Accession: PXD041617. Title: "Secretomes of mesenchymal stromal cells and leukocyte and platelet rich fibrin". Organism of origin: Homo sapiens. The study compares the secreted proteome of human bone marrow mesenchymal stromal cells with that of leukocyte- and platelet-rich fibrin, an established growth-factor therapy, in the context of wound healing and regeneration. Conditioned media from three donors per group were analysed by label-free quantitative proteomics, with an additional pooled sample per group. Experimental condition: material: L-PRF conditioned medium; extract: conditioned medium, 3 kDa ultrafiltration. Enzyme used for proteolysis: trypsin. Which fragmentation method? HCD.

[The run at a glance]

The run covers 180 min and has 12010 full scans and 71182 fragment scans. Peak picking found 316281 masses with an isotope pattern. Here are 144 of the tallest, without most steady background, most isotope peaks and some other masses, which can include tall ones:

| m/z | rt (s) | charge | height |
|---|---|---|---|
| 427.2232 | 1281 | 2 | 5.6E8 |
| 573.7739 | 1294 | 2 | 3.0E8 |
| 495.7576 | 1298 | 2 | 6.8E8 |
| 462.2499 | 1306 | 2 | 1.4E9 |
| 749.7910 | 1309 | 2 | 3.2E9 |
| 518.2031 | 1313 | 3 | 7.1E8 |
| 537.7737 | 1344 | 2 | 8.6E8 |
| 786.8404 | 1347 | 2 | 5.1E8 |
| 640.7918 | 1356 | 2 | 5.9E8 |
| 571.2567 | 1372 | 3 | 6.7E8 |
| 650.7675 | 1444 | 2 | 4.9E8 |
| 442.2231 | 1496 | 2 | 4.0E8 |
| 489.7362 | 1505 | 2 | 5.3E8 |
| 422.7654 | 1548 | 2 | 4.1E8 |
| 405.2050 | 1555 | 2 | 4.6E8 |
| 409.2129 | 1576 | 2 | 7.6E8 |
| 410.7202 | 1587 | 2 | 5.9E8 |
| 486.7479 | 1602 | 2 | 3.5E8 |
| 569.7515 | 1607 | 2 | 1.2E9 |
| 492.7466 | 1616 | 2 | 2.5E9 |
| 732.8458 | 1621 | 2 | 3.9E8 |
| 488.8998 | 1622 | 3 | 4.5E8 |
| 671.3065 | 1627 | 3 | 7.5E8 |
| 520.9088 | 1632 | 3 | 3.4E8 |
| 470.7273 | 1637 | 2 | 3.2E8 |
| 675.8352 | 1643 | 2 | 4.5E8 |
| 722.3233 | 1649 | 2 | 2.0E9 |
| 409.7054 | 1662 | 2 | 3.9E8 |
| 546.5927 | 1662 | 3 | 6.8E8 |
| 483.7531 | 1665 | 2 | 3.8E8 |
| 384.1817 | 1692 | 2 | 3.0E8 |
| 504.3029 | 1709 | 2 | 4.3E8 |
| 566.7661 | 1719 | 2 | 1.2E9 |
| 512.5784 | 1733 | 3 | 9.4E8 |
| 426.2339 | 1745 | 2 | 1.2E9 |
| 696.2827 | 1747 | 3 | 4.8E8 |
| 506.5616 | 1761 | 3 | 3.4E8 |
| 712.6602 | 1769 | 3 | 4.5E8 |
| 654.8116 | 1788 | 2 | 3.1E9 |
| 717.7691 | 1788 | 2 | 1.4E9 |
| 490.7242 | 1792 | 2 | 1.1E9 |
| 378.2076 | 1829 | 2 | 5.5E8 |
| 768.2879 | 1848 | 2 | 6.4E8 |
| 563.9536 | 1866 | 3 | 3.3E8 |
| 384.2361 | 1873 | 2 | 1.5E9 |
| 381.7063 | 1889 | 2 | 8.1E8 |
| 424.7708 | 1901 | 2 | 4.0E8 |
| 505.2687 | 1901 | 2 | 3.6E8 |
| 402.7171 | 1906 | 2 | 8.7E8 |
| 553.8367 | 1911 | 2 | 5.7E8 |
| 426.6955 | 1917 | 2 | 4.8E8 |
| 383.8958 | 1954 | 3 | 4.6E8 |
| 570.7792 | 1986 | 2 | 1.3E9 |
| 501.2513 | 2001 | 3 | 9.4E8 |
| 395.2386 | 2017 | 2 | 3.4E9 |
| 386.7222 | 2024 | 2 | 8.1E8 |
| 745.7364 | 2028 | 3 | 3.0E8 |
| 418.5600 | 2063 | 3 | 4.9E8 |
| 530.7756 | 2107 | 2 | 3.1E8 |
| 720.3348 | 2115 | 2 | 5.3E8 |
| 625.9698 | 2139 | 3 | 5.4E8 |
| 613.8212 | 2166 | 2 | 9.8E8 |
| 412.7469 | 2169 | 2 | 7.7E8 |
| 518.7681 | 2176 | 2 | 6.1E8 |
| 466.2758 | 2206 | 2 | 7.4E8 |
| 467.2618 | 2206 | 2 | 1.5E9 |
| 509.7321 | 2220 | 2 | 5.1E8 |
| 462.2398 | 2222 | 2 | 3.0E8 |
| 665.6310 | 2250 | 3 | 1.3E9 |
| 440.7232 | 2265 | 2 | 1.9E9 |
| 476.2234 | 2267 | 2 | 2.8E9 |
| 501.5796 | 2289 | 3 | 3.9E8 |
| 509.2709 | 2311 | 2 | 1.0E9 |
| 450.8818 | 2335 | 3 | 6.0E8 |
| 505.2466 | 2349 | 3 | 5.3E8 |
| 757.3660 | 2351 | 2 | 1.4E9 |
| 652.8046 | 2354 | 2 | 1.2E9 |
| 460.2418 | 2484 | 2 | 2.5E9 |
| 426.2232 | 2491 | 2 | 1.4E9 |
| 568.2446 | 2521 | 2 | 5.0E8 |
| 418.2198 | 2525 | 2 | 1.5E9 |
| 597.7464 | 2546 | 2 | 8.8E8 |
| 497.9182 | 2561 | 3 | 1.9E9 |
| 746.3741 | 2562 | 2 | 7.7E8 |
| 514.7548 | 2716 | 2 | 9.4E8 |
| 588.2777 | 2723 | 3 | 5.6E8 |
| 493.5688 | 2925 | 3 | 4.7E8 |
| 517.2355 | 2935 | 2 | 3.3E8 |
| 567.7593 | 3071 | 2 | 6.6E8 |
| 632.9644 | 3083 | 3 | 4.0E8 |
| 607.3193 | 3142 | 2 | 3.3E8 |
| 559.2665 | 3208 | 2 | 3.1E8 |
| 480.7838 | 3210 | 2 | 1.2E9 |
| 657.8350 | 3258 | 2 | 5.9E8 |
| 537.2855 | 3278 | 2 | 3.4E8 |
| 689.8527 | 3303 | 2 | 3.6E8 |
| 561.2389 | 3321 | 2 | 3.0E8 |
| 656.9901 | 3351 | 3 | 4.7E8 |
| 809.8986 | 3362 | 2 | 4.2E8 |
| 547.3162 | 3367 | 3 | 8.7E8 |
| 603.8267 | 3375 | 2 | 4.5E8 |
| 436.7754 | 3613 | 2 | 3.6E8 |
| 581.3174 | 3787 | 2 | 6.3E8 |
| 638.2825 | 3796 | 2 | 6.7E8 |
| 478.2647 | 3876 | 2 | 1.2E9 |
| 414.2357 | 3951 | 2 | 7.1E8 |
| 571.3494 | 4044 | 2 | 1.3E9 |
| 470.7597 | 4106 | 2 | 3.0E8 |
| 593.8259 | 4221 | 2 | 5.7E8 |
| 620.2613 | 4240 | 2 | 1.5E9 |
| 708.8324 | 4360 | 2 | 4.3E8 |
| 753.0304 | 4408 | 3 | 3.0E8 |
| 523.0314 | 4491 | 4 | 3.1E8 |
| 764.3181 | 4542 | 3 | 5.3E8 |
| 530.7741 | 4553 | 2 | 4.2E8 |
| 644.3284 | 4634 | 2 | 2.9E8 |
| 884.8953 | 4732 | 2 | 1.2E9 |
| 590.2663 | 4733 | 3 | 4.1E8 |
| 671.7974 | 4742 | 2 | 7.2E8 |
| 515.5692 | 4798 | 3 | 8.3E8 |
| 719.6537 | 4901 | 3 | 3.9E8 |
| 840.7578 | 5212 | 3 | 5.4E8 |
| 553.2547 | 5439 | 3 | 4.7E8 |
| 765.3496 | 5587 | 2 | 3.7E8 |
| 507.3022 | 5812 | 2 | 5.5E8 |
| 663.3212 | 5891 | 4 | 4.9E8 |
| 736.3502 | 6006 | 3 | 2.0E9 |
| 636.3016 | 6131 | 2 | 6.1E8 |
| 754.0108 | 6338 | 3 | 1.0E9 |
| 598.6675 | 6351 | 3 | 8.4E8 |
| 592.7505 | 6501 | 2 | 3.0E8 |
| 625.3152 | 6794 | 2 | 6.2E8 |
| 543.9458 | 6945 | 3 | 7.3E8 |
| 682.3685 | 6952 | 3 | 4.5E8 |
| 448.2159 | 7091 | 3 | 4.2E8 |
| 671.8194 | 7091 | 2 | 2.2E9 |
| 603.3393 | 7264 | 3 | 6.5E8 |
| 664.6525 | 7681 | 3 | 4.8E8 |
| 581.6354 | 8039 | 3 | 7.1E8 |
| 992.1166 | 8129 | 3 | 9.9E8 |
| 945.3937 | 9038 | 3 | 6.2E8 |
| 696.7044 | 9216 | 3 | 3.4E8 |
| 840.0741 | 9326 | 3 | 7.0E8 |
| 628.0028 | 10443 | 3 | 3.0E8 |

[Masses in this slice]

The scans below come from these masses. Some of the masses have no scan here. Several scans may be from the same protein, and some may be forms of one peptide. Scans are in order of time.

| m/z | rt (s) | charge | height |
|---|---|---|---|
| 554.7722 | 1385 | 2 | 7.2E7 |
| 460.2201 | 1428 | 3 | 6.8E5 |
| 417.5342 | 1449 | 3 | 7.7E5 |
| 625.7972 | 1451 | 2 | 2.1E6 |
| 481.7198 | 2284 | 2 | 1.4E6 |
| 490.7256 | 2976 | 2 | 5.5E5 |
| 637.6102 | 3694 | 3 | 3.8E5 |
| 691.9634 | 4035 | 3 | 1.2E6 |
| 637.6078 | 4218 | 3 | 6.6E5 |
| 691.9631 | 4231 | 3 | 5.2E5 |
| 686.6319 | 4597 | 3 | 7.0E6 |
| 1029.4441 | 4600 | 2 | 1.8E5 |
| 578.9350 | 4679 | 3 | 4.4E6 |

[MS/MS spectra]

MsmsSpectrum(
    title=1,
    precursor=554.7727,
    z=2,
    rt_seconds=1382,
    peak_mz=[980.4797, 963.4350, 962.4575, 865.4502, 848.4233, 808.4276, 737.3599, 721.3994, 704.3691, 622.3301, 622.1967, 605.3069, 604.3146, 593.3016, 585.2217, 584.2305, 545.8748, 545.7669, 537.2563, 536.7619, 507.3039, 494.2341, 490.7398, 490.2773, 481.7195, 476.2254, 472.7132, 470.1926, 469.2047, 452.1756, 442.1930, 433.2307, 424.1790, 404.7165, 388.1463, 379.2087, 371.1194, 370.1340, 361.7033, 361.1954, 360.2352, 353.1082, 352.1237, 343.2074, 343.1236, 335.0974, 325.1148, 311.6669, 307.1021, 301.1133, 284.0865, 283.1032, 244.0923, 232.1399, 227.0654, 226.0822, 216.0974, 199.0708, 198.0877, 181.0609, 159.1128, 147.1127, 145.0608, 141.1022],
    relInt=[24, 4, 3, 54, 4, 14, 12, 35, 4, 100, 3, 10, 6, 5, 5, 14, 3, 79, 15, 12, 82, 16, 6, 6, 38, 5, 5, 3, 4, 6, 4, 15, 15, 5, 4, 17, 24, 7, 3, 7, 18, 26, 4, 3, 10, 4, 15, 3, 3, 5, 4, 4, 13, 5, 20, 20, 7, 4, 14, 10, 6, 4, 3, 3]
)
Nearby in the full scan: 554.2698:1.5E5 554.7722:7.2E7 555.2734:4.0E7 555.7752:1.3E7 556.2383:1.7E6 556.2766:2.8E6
First choice: QDGSVDFGRK - 0.99
Interpreted peaks:
ion	m/z
internal GS	145.0608
y1	147.1127
a2	216.0974
b2-H2O	226.0822
b2-NH3	227.0654
b2	244.0923
b3-H2O	283.1032
b3-NH3	284.0865
b3	301.1133
y5^2+	311.6669
y3-NH3	343.2074
y3	360.2352
internal FGR	361.1954
b4-H2O	370.1340
b4-NH3	371.1194
b4	388.1463
y7^2+	404.7165
y8^2+	433.2307
b5-H2O	469.2047
b5-NH3	470.1926
b9-H2O^2+	472.7132
internal DFGR	476.2254
b9^2+	481.7195
y4-NH3	490.2773
y9^2+	490.7398
y4	507.3039
precursor-H2O^2+	545.7669
b6-H2O	584.2305
y5-H2O	604.3146
y5-NH3	605.3069
y5	622.3301
y6-NH3	704.3691
y6	721.3994
y7	808.4276
y8-NH3	848.4233
y8	865.4502
y9	980.4797

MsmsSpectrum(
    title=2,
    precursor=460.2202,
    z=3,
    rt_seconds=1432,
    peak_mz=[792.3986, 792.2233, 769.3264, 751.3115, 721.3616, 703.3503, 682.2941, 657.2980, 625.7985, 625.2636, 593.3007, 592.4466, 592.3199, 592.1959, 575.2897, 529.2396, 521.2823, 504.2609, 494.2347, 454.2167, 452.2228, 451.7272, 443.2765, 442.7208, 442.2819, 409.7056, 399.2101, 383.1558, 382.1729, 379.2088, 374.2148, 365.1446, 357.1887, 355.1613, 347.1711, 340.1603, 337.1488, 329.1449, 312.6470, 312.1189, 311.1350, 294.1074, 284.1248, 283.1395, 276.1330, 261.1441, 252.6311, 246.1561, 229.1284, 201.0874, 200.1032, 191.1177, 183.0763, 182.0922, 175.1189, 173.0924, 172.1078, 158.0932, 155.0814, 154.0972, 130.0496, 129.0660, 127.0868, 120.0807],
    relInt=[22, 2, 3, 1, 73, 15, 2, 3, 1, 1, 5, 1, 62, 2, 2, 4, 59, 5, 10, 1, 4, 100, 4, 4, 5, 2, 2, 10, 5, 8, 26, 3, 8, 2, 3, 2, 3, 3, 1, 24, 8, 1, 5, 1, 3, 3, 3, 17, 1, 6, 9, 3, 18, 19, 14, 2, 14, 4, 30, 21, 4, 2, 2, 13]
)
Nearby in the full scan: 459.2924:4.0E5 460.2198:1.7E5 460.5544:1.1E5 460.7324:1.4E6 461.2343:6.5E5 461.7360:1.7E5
First choice: QNRQDGSVDFGR - 0.90
Interpreted peaks:
ion	m/z
F immonium	120.0807
y1-NH3	158.0932
y1	175.1189
b5-H2O^2+	312.6470
y3	379.2088
b3	399.2101
precursor-H2O^3+	454.2167
y4	494.2347
y5-H2O	575.2897
y5	593.3007
b5-NH3	625.2636
y11^2+	625.7985
b6-NH3	682.2941
b7-NH3	769.3264

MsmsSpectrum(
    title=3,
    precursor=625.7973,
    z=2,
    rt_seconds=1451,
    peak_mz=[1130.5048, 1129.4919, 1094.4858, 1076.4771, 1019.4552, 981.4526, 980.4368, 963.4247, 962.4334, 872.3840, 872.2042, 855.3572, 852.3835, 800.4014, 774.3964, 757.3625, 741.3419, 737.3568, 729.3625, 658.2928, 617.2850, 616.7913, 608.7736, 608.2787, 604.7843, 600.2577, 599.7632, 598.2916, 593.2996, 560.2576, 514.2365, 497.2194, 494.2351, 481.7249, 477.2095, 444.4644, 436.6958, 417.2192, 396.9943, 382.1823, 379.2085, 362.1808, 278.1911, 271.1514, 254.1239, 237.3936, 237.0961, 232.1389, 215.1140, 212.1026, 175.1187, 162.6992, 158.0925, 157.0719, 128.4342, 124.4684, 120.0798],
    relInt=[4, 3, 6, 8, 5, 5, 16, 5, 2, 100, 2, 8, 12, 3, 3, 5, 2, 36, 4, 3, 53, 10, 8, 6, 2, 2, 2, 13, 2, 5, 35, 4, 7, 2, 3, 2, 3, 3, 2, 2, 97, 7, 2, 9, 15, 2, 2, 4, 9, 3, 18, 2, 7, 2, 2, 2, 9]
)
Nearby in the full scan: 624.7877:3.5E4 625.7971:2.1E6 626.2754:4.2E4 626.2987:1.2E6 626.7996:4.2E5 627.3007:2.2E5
Compared with scan 2, the neutral mass is about 128.06 Da lighter. The peaks in common include scan 2's y1, y3, y4 and y5. Moved by the same mass: scan 2's b3 to 271.1514 (b2 here).
First choice: NRQDGSVDFGR - 0.99
Interpreted peaks:
ion	m/z
F immonium	120.0798
y1-NH3	158.0925
y1	175.1187
y2-NH3	215.1140
y2	232.1389
b2-NH3	254.1239
b2	271.1514
y3-NH3	362.1808
y3	379.2085
b3-NH3	382.1823
b8^2+	436.6958
y4-NH3	477.2095
y4	494.2351
b4	514.2365
y10-NH3^2+	560.2576
y5	593.2996
precursor-H2O^2+	616.7913
precursor-NH3^2+	617.2850
b6	658.2928
a7	729.3625
y7	737.3568
b7	757.3625
y8	852.3835
b8-NH3	855.3572
b8	872.3840
y9-H2O	962.4334
y9	980.4368
b9	1019.4552
b10	1076.4771

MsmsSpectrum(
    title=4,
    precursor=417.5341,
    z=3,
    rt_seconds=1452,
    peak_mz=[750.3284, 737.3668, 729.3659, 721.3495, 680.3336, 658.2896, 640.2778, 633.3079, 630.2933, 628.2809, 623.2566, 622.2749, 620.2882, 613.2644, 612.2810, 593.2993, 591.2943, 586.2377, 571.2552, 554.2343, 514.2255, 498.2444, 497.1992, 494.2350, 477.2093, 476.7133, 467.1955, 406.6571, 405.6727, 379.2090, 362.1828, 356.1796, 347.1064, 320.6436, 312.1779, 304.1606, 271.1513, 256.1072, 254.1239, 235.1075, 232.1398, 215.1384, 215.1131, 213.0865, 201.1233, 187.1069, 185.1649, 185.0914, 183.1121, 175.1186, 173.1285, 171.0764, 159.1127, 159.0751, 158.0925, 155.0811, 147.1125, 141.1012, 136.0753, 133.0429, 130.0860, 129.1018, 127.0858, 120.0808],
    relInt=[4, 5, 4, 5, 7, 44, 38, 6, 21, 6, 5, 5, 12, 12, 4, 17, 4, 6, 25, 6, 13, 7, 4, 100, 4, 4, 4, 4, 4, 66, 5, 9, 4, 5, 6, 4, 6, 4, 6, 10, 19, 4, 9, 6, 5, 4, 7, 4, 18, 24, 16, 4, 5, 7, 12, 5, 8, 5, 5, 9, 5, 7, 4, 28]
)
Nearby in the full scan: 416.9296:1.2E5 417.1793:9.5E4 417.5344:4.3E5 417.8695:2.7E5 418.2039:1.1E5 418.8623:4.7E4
Same neutral mass as scan 3, at another charge and at about the same time. The peaks in common include scan 3's b2, b6, y1, y2, y3, y4 and y5.
First choice: NRQDGSVDFGR - 0.99
Interpreted peaks:
ion	m/z
F immonium	120.0808
y1-NH3	158.0925
internal SV-CO	159.1127
y1	175.1186
internal SV	187.1069
y2-NH3	215.1131
y2	232.1398
b2-NH3	254.1239
b2	271.1513
b6-H2O^2+	320.6436
y3-NH3	362.1828
y3	379.2090
y4-NH3	477.2093
y4	494.2350
b5-NH3	554.2343
b5	571.2552
y5	593.2993
a6	630.2933
b6-H2O	640.2778
b6	658.2896
y6	680.3336

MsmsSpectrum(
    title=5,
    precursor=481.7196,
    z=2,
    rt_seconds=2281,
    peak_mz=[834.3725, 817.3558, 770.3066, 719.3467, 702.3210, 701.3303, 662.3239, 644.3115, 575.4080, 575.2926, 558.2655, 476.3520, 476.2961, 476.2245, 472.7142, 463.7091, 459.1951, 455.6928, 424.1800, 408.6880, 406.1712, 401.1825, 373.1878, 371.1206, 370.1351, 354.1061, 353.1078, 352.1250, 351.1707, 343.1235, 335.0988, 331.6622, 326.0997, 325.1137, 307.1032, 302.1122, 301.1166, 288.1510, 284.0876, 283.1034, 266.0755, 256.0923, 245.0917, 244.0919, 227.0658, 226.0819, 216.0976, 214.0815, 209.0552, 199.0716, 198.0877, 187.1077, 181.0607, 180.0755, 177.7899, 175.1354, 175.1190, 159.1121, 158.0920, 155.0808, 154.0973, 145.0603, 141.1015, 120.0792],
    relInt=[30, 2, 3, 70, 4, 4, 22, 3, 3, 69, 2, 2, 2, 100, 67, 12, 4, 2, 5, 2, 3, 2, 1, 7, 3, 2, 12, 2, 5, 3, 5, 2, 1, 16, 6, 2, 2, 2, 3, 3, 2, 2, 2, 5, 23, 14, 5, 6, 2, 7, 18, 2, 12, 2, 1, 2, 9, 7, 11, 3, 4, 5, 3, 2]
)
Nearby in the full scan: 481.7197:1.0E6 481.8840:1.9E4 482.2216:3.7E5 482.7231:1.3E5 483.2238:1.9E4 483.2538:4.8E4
Relative to scan 1, the neutral mass is about 146.11 Da lighter. The peaks in common include scan 1's b2 and b3. Shifted by that mass, divided by the ion's charge: that scan's y5 to 476.2245 (y4 here), y6 to 575.2926 (y5 here), y7 to 662.3239 (y6 here), y7^2+ to 331.6622 (y6^2+ here), y8 to 719.3467 (y7 here).
First choice: QDGSVD(-18.01)FGR - 0.85
Interpreted peaks:
ion	m/z
F immonium	120.0792
internal GS	145.0603
y1-NH3	158.0920
internal SV-CO	159.1121
y1	175.1190
internal SV	187.1077
a2	216.0976
b2-H2O	226.0819
b2-NH3	227.0658
b2	244.0919
internal D(-18.01)F	245.0917
b3-H2O	283.1034
b3-NH3	284.0876
y5^2+	288.1510
b3	301.1166
internal D(-18.01)FG	302.1122
y6^2+	331.6622
y7-H2O^2+	351.1707
b4-H2O	370.1351
b4-NH3	371.1206
internal VD(-18.01)FG	401.1825
y8-H2O^2+	408.6880
y4-NH3	459.1951
precursor-H2O^2+	472.7142
y4	476.2245
y5-NH3	558.2655
y5	575.2926
y6-H2O	644.3115
y6	662.3239
y7-H2O	701.3303
y7-NH3	702.3210
y7	719.3467
b8-H2O	770.3066
y8	834.3725

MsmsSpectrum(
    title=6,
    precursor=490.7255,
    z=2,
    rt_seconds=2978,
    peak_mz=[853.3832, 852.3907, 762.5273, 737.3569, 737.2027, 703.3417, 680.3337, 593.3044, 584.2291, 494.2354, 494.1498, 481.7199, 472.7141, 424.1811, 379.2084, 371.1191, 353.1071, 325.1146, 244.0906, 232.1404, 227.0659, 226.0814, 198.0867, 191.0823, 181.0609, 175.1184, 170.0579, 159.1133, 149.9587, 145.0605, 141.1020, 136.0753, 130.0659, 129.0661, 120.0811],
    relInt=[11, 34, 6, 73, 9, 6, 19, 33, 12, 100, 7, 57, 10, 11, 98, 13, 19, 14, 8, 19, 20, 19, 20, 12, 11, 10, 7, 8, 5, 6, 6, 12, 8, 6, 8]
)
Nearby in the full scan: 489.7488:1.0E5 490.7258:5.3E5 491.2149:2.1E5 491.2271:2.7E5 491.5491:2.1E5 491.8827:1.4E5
Compared with scan 5, the neutral mass is about 18.01 Da heavier. Shared peaks include that scan's b2 and y1. Moved by the same mass: scan 5's y4 to 494.2354, y5 to 593.3044, y6 to 680.3337, y7 to 737.3569, y8 to 852.3907.
First choice: QDGSVDFGR - 0.99
Interpreted peaks:
ion	m/z
F immonium	120.0811
internal GS	145.0605
y1	175.1184
b2-H2O	226.0814
b2-NH3	227.0659
y2	232.1404
b2	244.0906
b4-NH3	371.1191
y3	379.2084
precursor-H2O^2+	481.7199
y4	494.2354
b6-H2O	584.2291
y5	593.3044
y6	680.3337
y7	737.3569
y8	852.3907

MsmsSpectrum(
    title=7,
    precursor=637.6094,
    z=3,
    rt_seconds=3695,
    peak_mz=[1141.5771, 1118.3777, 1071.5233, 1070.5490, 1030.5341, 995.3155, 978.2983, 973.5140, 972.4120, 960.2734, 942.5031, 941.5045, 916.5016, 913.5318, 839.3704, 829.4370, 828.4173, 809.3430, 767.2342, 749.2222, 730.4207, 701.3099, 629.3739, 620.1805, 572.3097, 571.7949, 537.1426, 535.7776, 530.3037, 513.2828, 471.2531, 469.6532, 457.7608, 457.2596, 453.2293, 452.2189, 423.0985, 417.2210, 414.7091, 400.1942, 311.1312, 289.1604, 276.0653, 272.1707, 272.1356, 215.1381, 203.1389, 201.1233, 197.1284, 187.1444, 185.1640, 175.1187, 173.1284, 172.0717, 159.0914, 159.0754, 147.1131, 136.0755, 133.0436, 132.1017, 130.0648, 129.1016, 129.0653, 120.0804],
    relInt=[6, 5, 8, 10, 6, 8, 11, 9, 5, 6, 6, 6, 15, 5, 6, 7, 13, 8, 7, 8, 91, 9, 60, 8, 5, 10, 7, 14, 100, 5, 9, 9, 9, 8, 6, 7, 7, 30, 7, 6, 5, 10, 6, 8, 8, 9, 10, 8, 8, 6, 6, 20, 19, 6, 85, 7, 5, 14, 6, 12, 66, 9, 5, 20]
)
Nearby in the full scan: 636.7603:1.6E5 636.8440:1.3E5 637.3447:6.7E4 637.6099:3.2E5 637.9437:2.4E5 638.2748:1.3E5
First choice: C(+57.02)DM(+15.99)NTENGGWTVIQNR - 0.99
Interpreted peaks:
ion	m/z
a1	133.0436
W immonium	159.0914
internal NG	172.0717
internal TV-CO	173.1284
y1	175.1187
internal TV	201.1233
y2-NH3	272.1356
b2	276.0653
y2	289.1604
y3-NH3	400.1942
y3	417.2210
b3	423.0985
y4-NH3	513.2828
y4	530.3037
b4	537.1426
b5-H2O	620.1805
y5	629.3739
y6	730.4207
b6-H2O	749.2222
b6	767.2342
y7	916.5016
y8	973.5140
b9-NH3	978.2983
b9	995.3155
y9	1030.5341

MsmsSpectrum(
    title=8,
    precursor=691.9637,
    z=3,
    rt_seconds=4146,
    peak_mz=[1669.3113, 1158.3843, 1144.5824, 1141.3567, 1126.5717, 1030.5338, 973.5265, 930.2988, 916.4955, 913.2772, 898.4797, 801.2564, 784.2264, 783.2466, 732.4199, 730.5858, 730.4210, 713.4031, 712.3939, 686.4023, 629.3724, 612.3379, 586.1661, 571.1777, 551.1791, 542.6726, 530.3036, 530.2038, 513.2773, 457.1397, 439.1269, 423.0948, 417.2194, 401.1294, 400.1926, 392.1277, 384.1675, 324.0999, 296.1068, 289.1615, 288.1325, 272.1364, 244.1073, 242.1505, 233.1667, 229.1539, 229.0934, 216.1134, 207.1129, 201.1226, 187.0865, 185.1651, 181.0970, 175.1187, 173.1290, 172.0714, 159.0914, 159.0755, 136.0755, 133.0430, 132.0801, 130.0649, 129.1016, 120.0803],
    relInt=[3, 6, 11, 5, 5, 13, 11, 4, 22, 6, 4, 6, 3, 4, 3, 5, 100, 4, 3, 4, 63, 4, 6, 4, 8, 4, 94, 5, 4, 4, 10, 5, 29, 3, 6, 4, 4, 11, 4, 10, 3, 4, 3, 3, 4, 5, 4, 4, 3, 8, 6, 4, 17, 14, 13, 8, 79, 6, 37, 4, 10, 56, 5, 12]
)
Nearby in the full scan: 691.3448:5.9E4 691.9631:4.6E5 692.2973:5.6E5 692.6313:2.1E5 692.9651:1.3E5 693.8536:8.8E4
Against scan 7, this peptide measures about 163.06 Da heavier. The peaks in common include scan 7's y2, y3, y4, y5, y6, y7, y8 and y9. Shifted by that mass: that scan's b2 to 439.1269 (b3 here), b3 to 586.1661 (b4 here), b6 to 930.2988 (b7 here), b9 to 1158.3843 (b10 here).
First choice: YC(+57.02)DM(+15.99)NTENGGWTVIQNR - 0.99
Interpreted peaks:
ion	m/z
C(cam) immonium	133.0430
Y immonium	136.0755
W immonium	159.0914
internal NG	172.0714
internal TV-CO	173.1290
y1	175.1187
internal TV	201.1226
internal GW-CO	216.1134
internal NGG	229.0934
internal IQ	242.1505
internal GW	244.1073
y2-NH3	272.1364
internal WT	288.1325
y2	289.1615
a2	296.1068
b2	324.0999
y3-NH3	400.1926
y3	417.2194
b3	439.1269
y4-NH3	513.2773
y4	530.3036
b4	586.1661
y5-NH3	612.3379
y5	629.3724
y6-NH3	713.4031
y6	730.4210
b6-H2O	783.2466
b6-NH3	784.2264
b6	801.2564
y7-H2O	898.4797
b7-NH3	913.2772
y7	916.4955
b7	930.2988
y8	973.5265
y9	1030.5338
y10-H2O	1126.5717
b10-NH3	1141.3567
y10	1144.5824
b10	1158.3843

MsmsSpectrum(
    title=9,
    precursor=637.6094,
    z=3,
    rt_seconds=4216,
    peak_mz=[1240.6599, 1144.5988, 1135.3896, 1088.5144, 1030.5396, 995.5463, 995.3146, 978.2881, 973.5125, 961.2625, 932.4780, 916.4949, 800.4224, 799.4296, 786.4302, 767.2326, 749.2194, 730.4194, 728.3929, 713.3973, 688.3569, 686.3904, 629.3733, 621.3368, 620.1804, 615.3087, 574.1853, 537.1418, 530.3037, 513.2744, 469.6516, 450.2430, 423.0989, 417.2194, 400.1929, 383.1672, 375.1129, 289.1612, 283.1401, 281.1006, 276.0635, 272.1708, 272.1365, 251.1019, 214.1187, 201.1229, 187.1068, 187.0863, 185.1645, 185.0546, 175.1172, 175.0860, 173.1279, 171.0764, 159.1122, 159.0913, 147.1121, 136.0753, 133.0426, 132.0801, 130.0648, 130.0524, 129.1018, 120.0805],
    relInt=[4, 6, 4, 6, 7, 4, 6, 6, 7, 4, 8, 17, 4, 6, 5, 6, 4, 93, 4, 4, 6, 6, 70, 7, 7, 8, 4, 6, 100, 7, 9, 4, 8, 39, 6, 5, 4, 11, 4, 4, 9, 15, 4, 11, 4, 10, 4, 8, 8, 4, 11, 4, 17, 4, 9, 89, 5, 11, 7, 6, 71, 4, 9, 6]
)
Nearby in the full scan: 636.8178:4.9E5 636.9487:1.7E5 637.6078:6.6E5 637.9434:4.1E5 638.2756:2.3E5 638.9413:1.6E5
Same precursor as scan 7, but 9 min later. The peaks in common include scan 7's y2, y3, y4, y5, y6, y7, y8 and y9.
First choice: C(+57.02)DM(+15.99)NTENGGWTVIQNR - 0.99
Interpreted peaks:
ion	m/z
a1	133.0426
W immonium	159.0913
internal TV-CO	173.1279
y1	175.1172
internal TV	201.1229
y2-NH3	272.1365
b2	276.0635
y2	289.1612
y3-NH3	400.1929
y3	417.2194
b3	423.0989
y7-NH3^2+	450.2430
y4-NH3	513.2744
y4	530.3037
b4	537.1418
b5-H2O	620.1804
y5	629.3733
y6-NH3	713.3973
y6	730.4194
b6-H2O	749.2194
b6	767.2326
y7	916.4949
y8	973.5125
b9-NH3	978.2881
b9	995.3146
y9	1030.5396

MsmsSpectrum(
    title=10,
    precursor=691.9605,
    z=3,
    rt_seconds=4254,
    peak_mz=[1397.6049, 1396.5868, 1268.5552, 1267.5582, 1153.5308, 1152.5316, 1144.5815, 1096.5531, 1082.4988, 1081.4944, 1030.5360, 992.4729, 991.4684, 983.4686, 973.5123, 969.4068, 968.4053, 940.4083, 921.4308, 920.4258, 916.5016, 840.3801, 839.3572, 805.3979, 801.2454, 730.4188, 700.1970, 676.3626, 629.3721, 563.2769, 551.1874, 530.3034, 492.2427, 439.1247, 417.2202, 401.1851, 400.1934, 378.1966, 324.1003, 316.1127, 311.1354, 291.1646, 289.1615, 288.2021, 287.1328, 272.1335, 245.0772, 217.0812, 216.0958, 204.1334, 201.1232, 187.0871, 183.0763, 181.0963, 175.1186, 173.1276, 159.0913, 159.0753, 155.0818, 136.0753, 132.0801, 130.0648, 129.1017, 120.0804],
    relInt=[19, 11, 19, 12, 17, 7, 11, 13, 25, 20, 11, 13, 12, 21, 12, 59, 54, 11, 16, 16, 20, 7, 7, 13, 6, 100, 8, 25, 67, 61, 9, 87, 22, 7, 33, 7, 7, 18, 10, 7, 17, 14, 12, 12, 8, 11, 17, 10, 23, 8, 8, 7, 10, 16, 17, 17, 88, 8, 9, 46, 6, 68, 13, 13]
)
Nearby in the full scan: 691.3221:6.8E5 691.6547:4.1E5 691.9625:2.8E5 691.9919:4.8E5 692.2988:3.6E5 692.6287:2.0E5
The same precursor as scan 8, but 2 min later. Recurring here: that scan's y3, y4, y5, y6, y7, y8, y9 and y10.
First choice: YC(+57.02)DM(+15.99)NTENGGWTVIQNR - 0.99
Interpreted peaks:
ion	m/z
Y immonium	136.0753
W immonium	159.0913
internal TV-CO	173.1276
y1	175.1186
internal TV	201.1232
internal NT	216.0958
y2-NH3	272.1335
y2	289.1615
b2	324.1003
y3-NH3	400.1934
y3	417.2202
b3	439.1247
y4	530.3034
y5	629.3721
b5	700.1970
y6	730.4188
b6	801.2454
y7	916.5016
y8	973.5123
y9	1030.5360
y10	1144.5815

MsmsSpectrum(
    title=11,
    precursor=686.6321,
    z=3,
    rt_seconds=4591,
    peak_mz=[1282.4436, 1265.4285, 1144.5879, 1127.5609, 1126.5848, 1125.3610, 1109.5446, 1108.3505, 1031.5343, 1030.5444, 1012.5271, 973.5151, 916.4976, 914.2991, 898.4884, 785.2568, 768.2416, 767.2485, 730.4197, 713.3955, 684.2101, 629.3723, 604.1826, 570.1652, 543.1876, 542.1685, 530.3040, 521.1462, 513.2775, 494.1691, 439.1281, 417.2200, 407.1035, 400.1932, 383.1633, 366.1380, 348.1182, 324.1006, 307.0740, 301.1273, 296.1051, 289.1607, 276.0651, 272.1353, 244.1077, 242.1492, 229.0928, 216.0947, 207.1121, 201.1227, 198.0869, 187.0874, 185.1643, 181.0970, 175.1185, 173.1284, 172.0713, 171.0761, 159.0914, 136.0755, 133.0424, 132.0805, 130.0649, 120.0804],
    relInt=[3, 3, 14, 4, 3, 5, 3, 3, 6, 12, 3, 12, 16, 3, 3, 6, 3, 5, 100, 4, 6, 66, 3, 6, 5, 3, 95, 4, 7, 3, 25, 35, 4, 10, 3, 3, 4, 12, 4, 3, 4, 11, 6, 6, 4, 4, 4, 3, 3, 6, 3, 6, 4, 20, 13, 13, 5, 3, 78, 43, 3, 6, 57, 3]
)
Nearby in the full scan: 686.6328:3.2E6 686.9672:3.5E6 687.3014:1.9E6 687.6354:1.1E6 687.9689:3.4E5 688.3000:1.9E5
Relative to scan 10, this peptide measures about 15.99 Da lighter. Shared peaks include scan 10's y3, y4, y5, y6, y7, y8, y9 and y10. Shifted by that mass: that scan's b5 to 684.2101, b6 to 785.2568.
First choice: YC(+57.02)DMNTENGGWTVIQNR - 0.99
Interpreted peaks:
ion	m/z
C(cam) immonium	133.0424
Y immonium	136.0755
W immonium	159.0914
internal NG	172.0713
internal TV-CO	173.1284
y1	175.1185
internal TV	201.1227
internal NGG	229.0928
internal IQ	242.1492
internal GW	244.1077
y2-NH3	272.1353
internal C(+57.02)D	276.0651
y2	289.1607
a2	296.1051
internal GGW	301.1273
b2	324.1006
y3-NH3	400.1932
internal C(+57.02)DM	407.1035
y3	417.2200
b3	439.1281
y4-NH3	513.2775
internal C(+57.02)DMN	521.1462
y4	530.3040
a4	542.1685
b4	570.1652
y5	629.3723
b5	684.2101
y6-NH3	713.3955
y6	730.4197
b6-H2O	767.2485
b6	785.2568
y7-H2O	898.4884
b7	914.2991
y7	916.4976
y8	973.5151
y9-H2O	1012.5271
y9	1030.5444
b10-NH3	1125.3610
y10-NH3	1127.5609
y10	1144.5879

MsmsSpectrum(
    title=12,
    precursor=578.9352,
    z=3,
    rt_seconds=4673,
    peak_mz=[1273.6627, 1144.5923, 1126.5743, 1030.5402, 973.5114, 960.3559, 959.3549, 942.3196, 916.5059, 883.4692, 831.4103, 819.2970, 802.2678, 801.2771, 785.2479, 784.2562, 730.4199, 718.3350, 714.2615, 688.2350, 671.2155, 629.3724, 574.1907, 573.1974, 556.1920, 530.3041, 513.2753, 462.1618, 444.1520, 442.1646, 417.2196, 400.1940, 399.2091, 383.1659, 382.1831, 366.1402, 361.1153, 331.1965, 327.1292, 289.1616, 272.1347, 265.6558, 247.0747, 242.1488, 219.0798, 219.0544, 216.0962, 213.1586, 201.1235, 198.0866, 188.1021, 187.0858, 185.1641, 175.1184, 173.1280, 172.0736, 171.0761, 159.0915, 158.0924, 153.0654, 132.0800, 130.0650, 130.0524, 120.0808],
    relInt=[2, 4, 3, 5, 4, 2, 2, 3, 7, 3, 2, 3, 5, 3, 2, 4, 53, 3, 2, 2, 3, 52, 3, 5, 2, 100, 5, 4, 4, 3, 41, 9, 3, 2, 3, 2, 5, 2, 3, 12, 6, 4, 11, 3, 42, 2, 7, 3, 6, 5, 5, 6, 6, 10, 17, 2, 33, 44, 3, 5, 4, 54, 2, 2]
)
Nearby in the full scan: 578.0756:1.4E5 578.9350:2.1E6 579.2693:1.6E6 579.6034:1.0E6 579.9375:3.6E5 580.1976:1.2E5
Against scan 11, the neutral mass is about 323.09 Da lighter. The peaks in common include scan 11's y3, y4, y5, y6, y7, y8, y9 and y10. Moved by the same mass: that scan's b4 to 247.0747 (b2 here), b5 to 361.1153 (b3 here), b6 to 462.1618 (b4 here).
First choice: DMNTENGGWTVIQNR - 0.99
Interpreted peaks:
ion	m/z
y1-NH3	158.0924
W immonium	159.0915
internal TV-CO	173.1280
y1	175.1184
internal VI-CO	185.1641
internal NT-CO	188.1021
internal NT-H2O	198.0866
internal TV	201.1235
internal VI	213.1586
internal NT	216.0962
a2	219.0798
internal IQ	242.1488
b2	247.0747
y4^2+	265.6558
y2-NH3	272.1347
y2	289.1616
b3	361.1153
y3-H2O	399.2091
y3-NH3	400.1940
y3	417.2196
b4-H2O	444.1520
b4	462.1618
y4-NH3	513.2753
y4	530.3041
b5-H2O	573.1974
y5	629.3724
y6	730.4199
b8-H2O	801.2771
b8-NH3	802.2678
b8	819.2970
y7	916.5059
y8	973.5114
y9	1030.5402
y10-H2O	1126.5743
y10	1144.5923

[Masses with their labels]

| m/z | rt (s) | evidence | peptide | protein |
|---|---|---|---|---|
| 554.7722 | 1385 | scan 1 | QDGSVDFGRK | FGB |
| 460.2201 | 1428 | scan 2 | QNRQDGSVDFGR | FGB |
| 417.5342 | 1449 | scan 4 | NRQDGSVDFGR | FGB |
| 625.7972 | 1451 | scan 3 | NRQDGSVDFGR | FGB |
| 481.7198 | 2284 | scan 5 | QDGSVD(-18.01)FGR | FGB |
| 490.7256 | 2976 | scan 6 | QDGSVDFGR | FGB |
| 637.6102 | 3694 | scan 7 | C(+57.02)DM(+15.99)NTENGGWTVIQNR | FGB |
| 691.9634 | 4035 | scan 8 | YC(+57.02)DM(+15.99)NTENGGWTVIQNR | FGB |
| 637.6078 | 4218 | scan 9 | C(+57.02)DM(+15.99)NTENGGWTVIQNR | FGB |
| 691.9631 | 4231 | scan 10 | YC(+57.02)DM(+15.99)NTENGGWTVIQNR | FGB |
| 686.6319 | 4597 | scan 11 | YC(+57.02)DMNTENGGWTVIQNR | FGB |
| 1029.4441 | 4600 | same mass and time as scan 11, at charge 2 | YC(+57.02)DMNTENGGWTVIQNR | FGB |
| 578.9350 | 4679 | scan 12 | DMNTENGGWTVIQNR | FGB |

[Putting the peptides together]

- Scans 1, 2, 3, 4, 5, 6, 7, 8, 9, 10, 11 and 12: 7 peptides of Fibrinogen beta chain (FGB, P02675). These scans cover residues 269-295 of its 491 residues.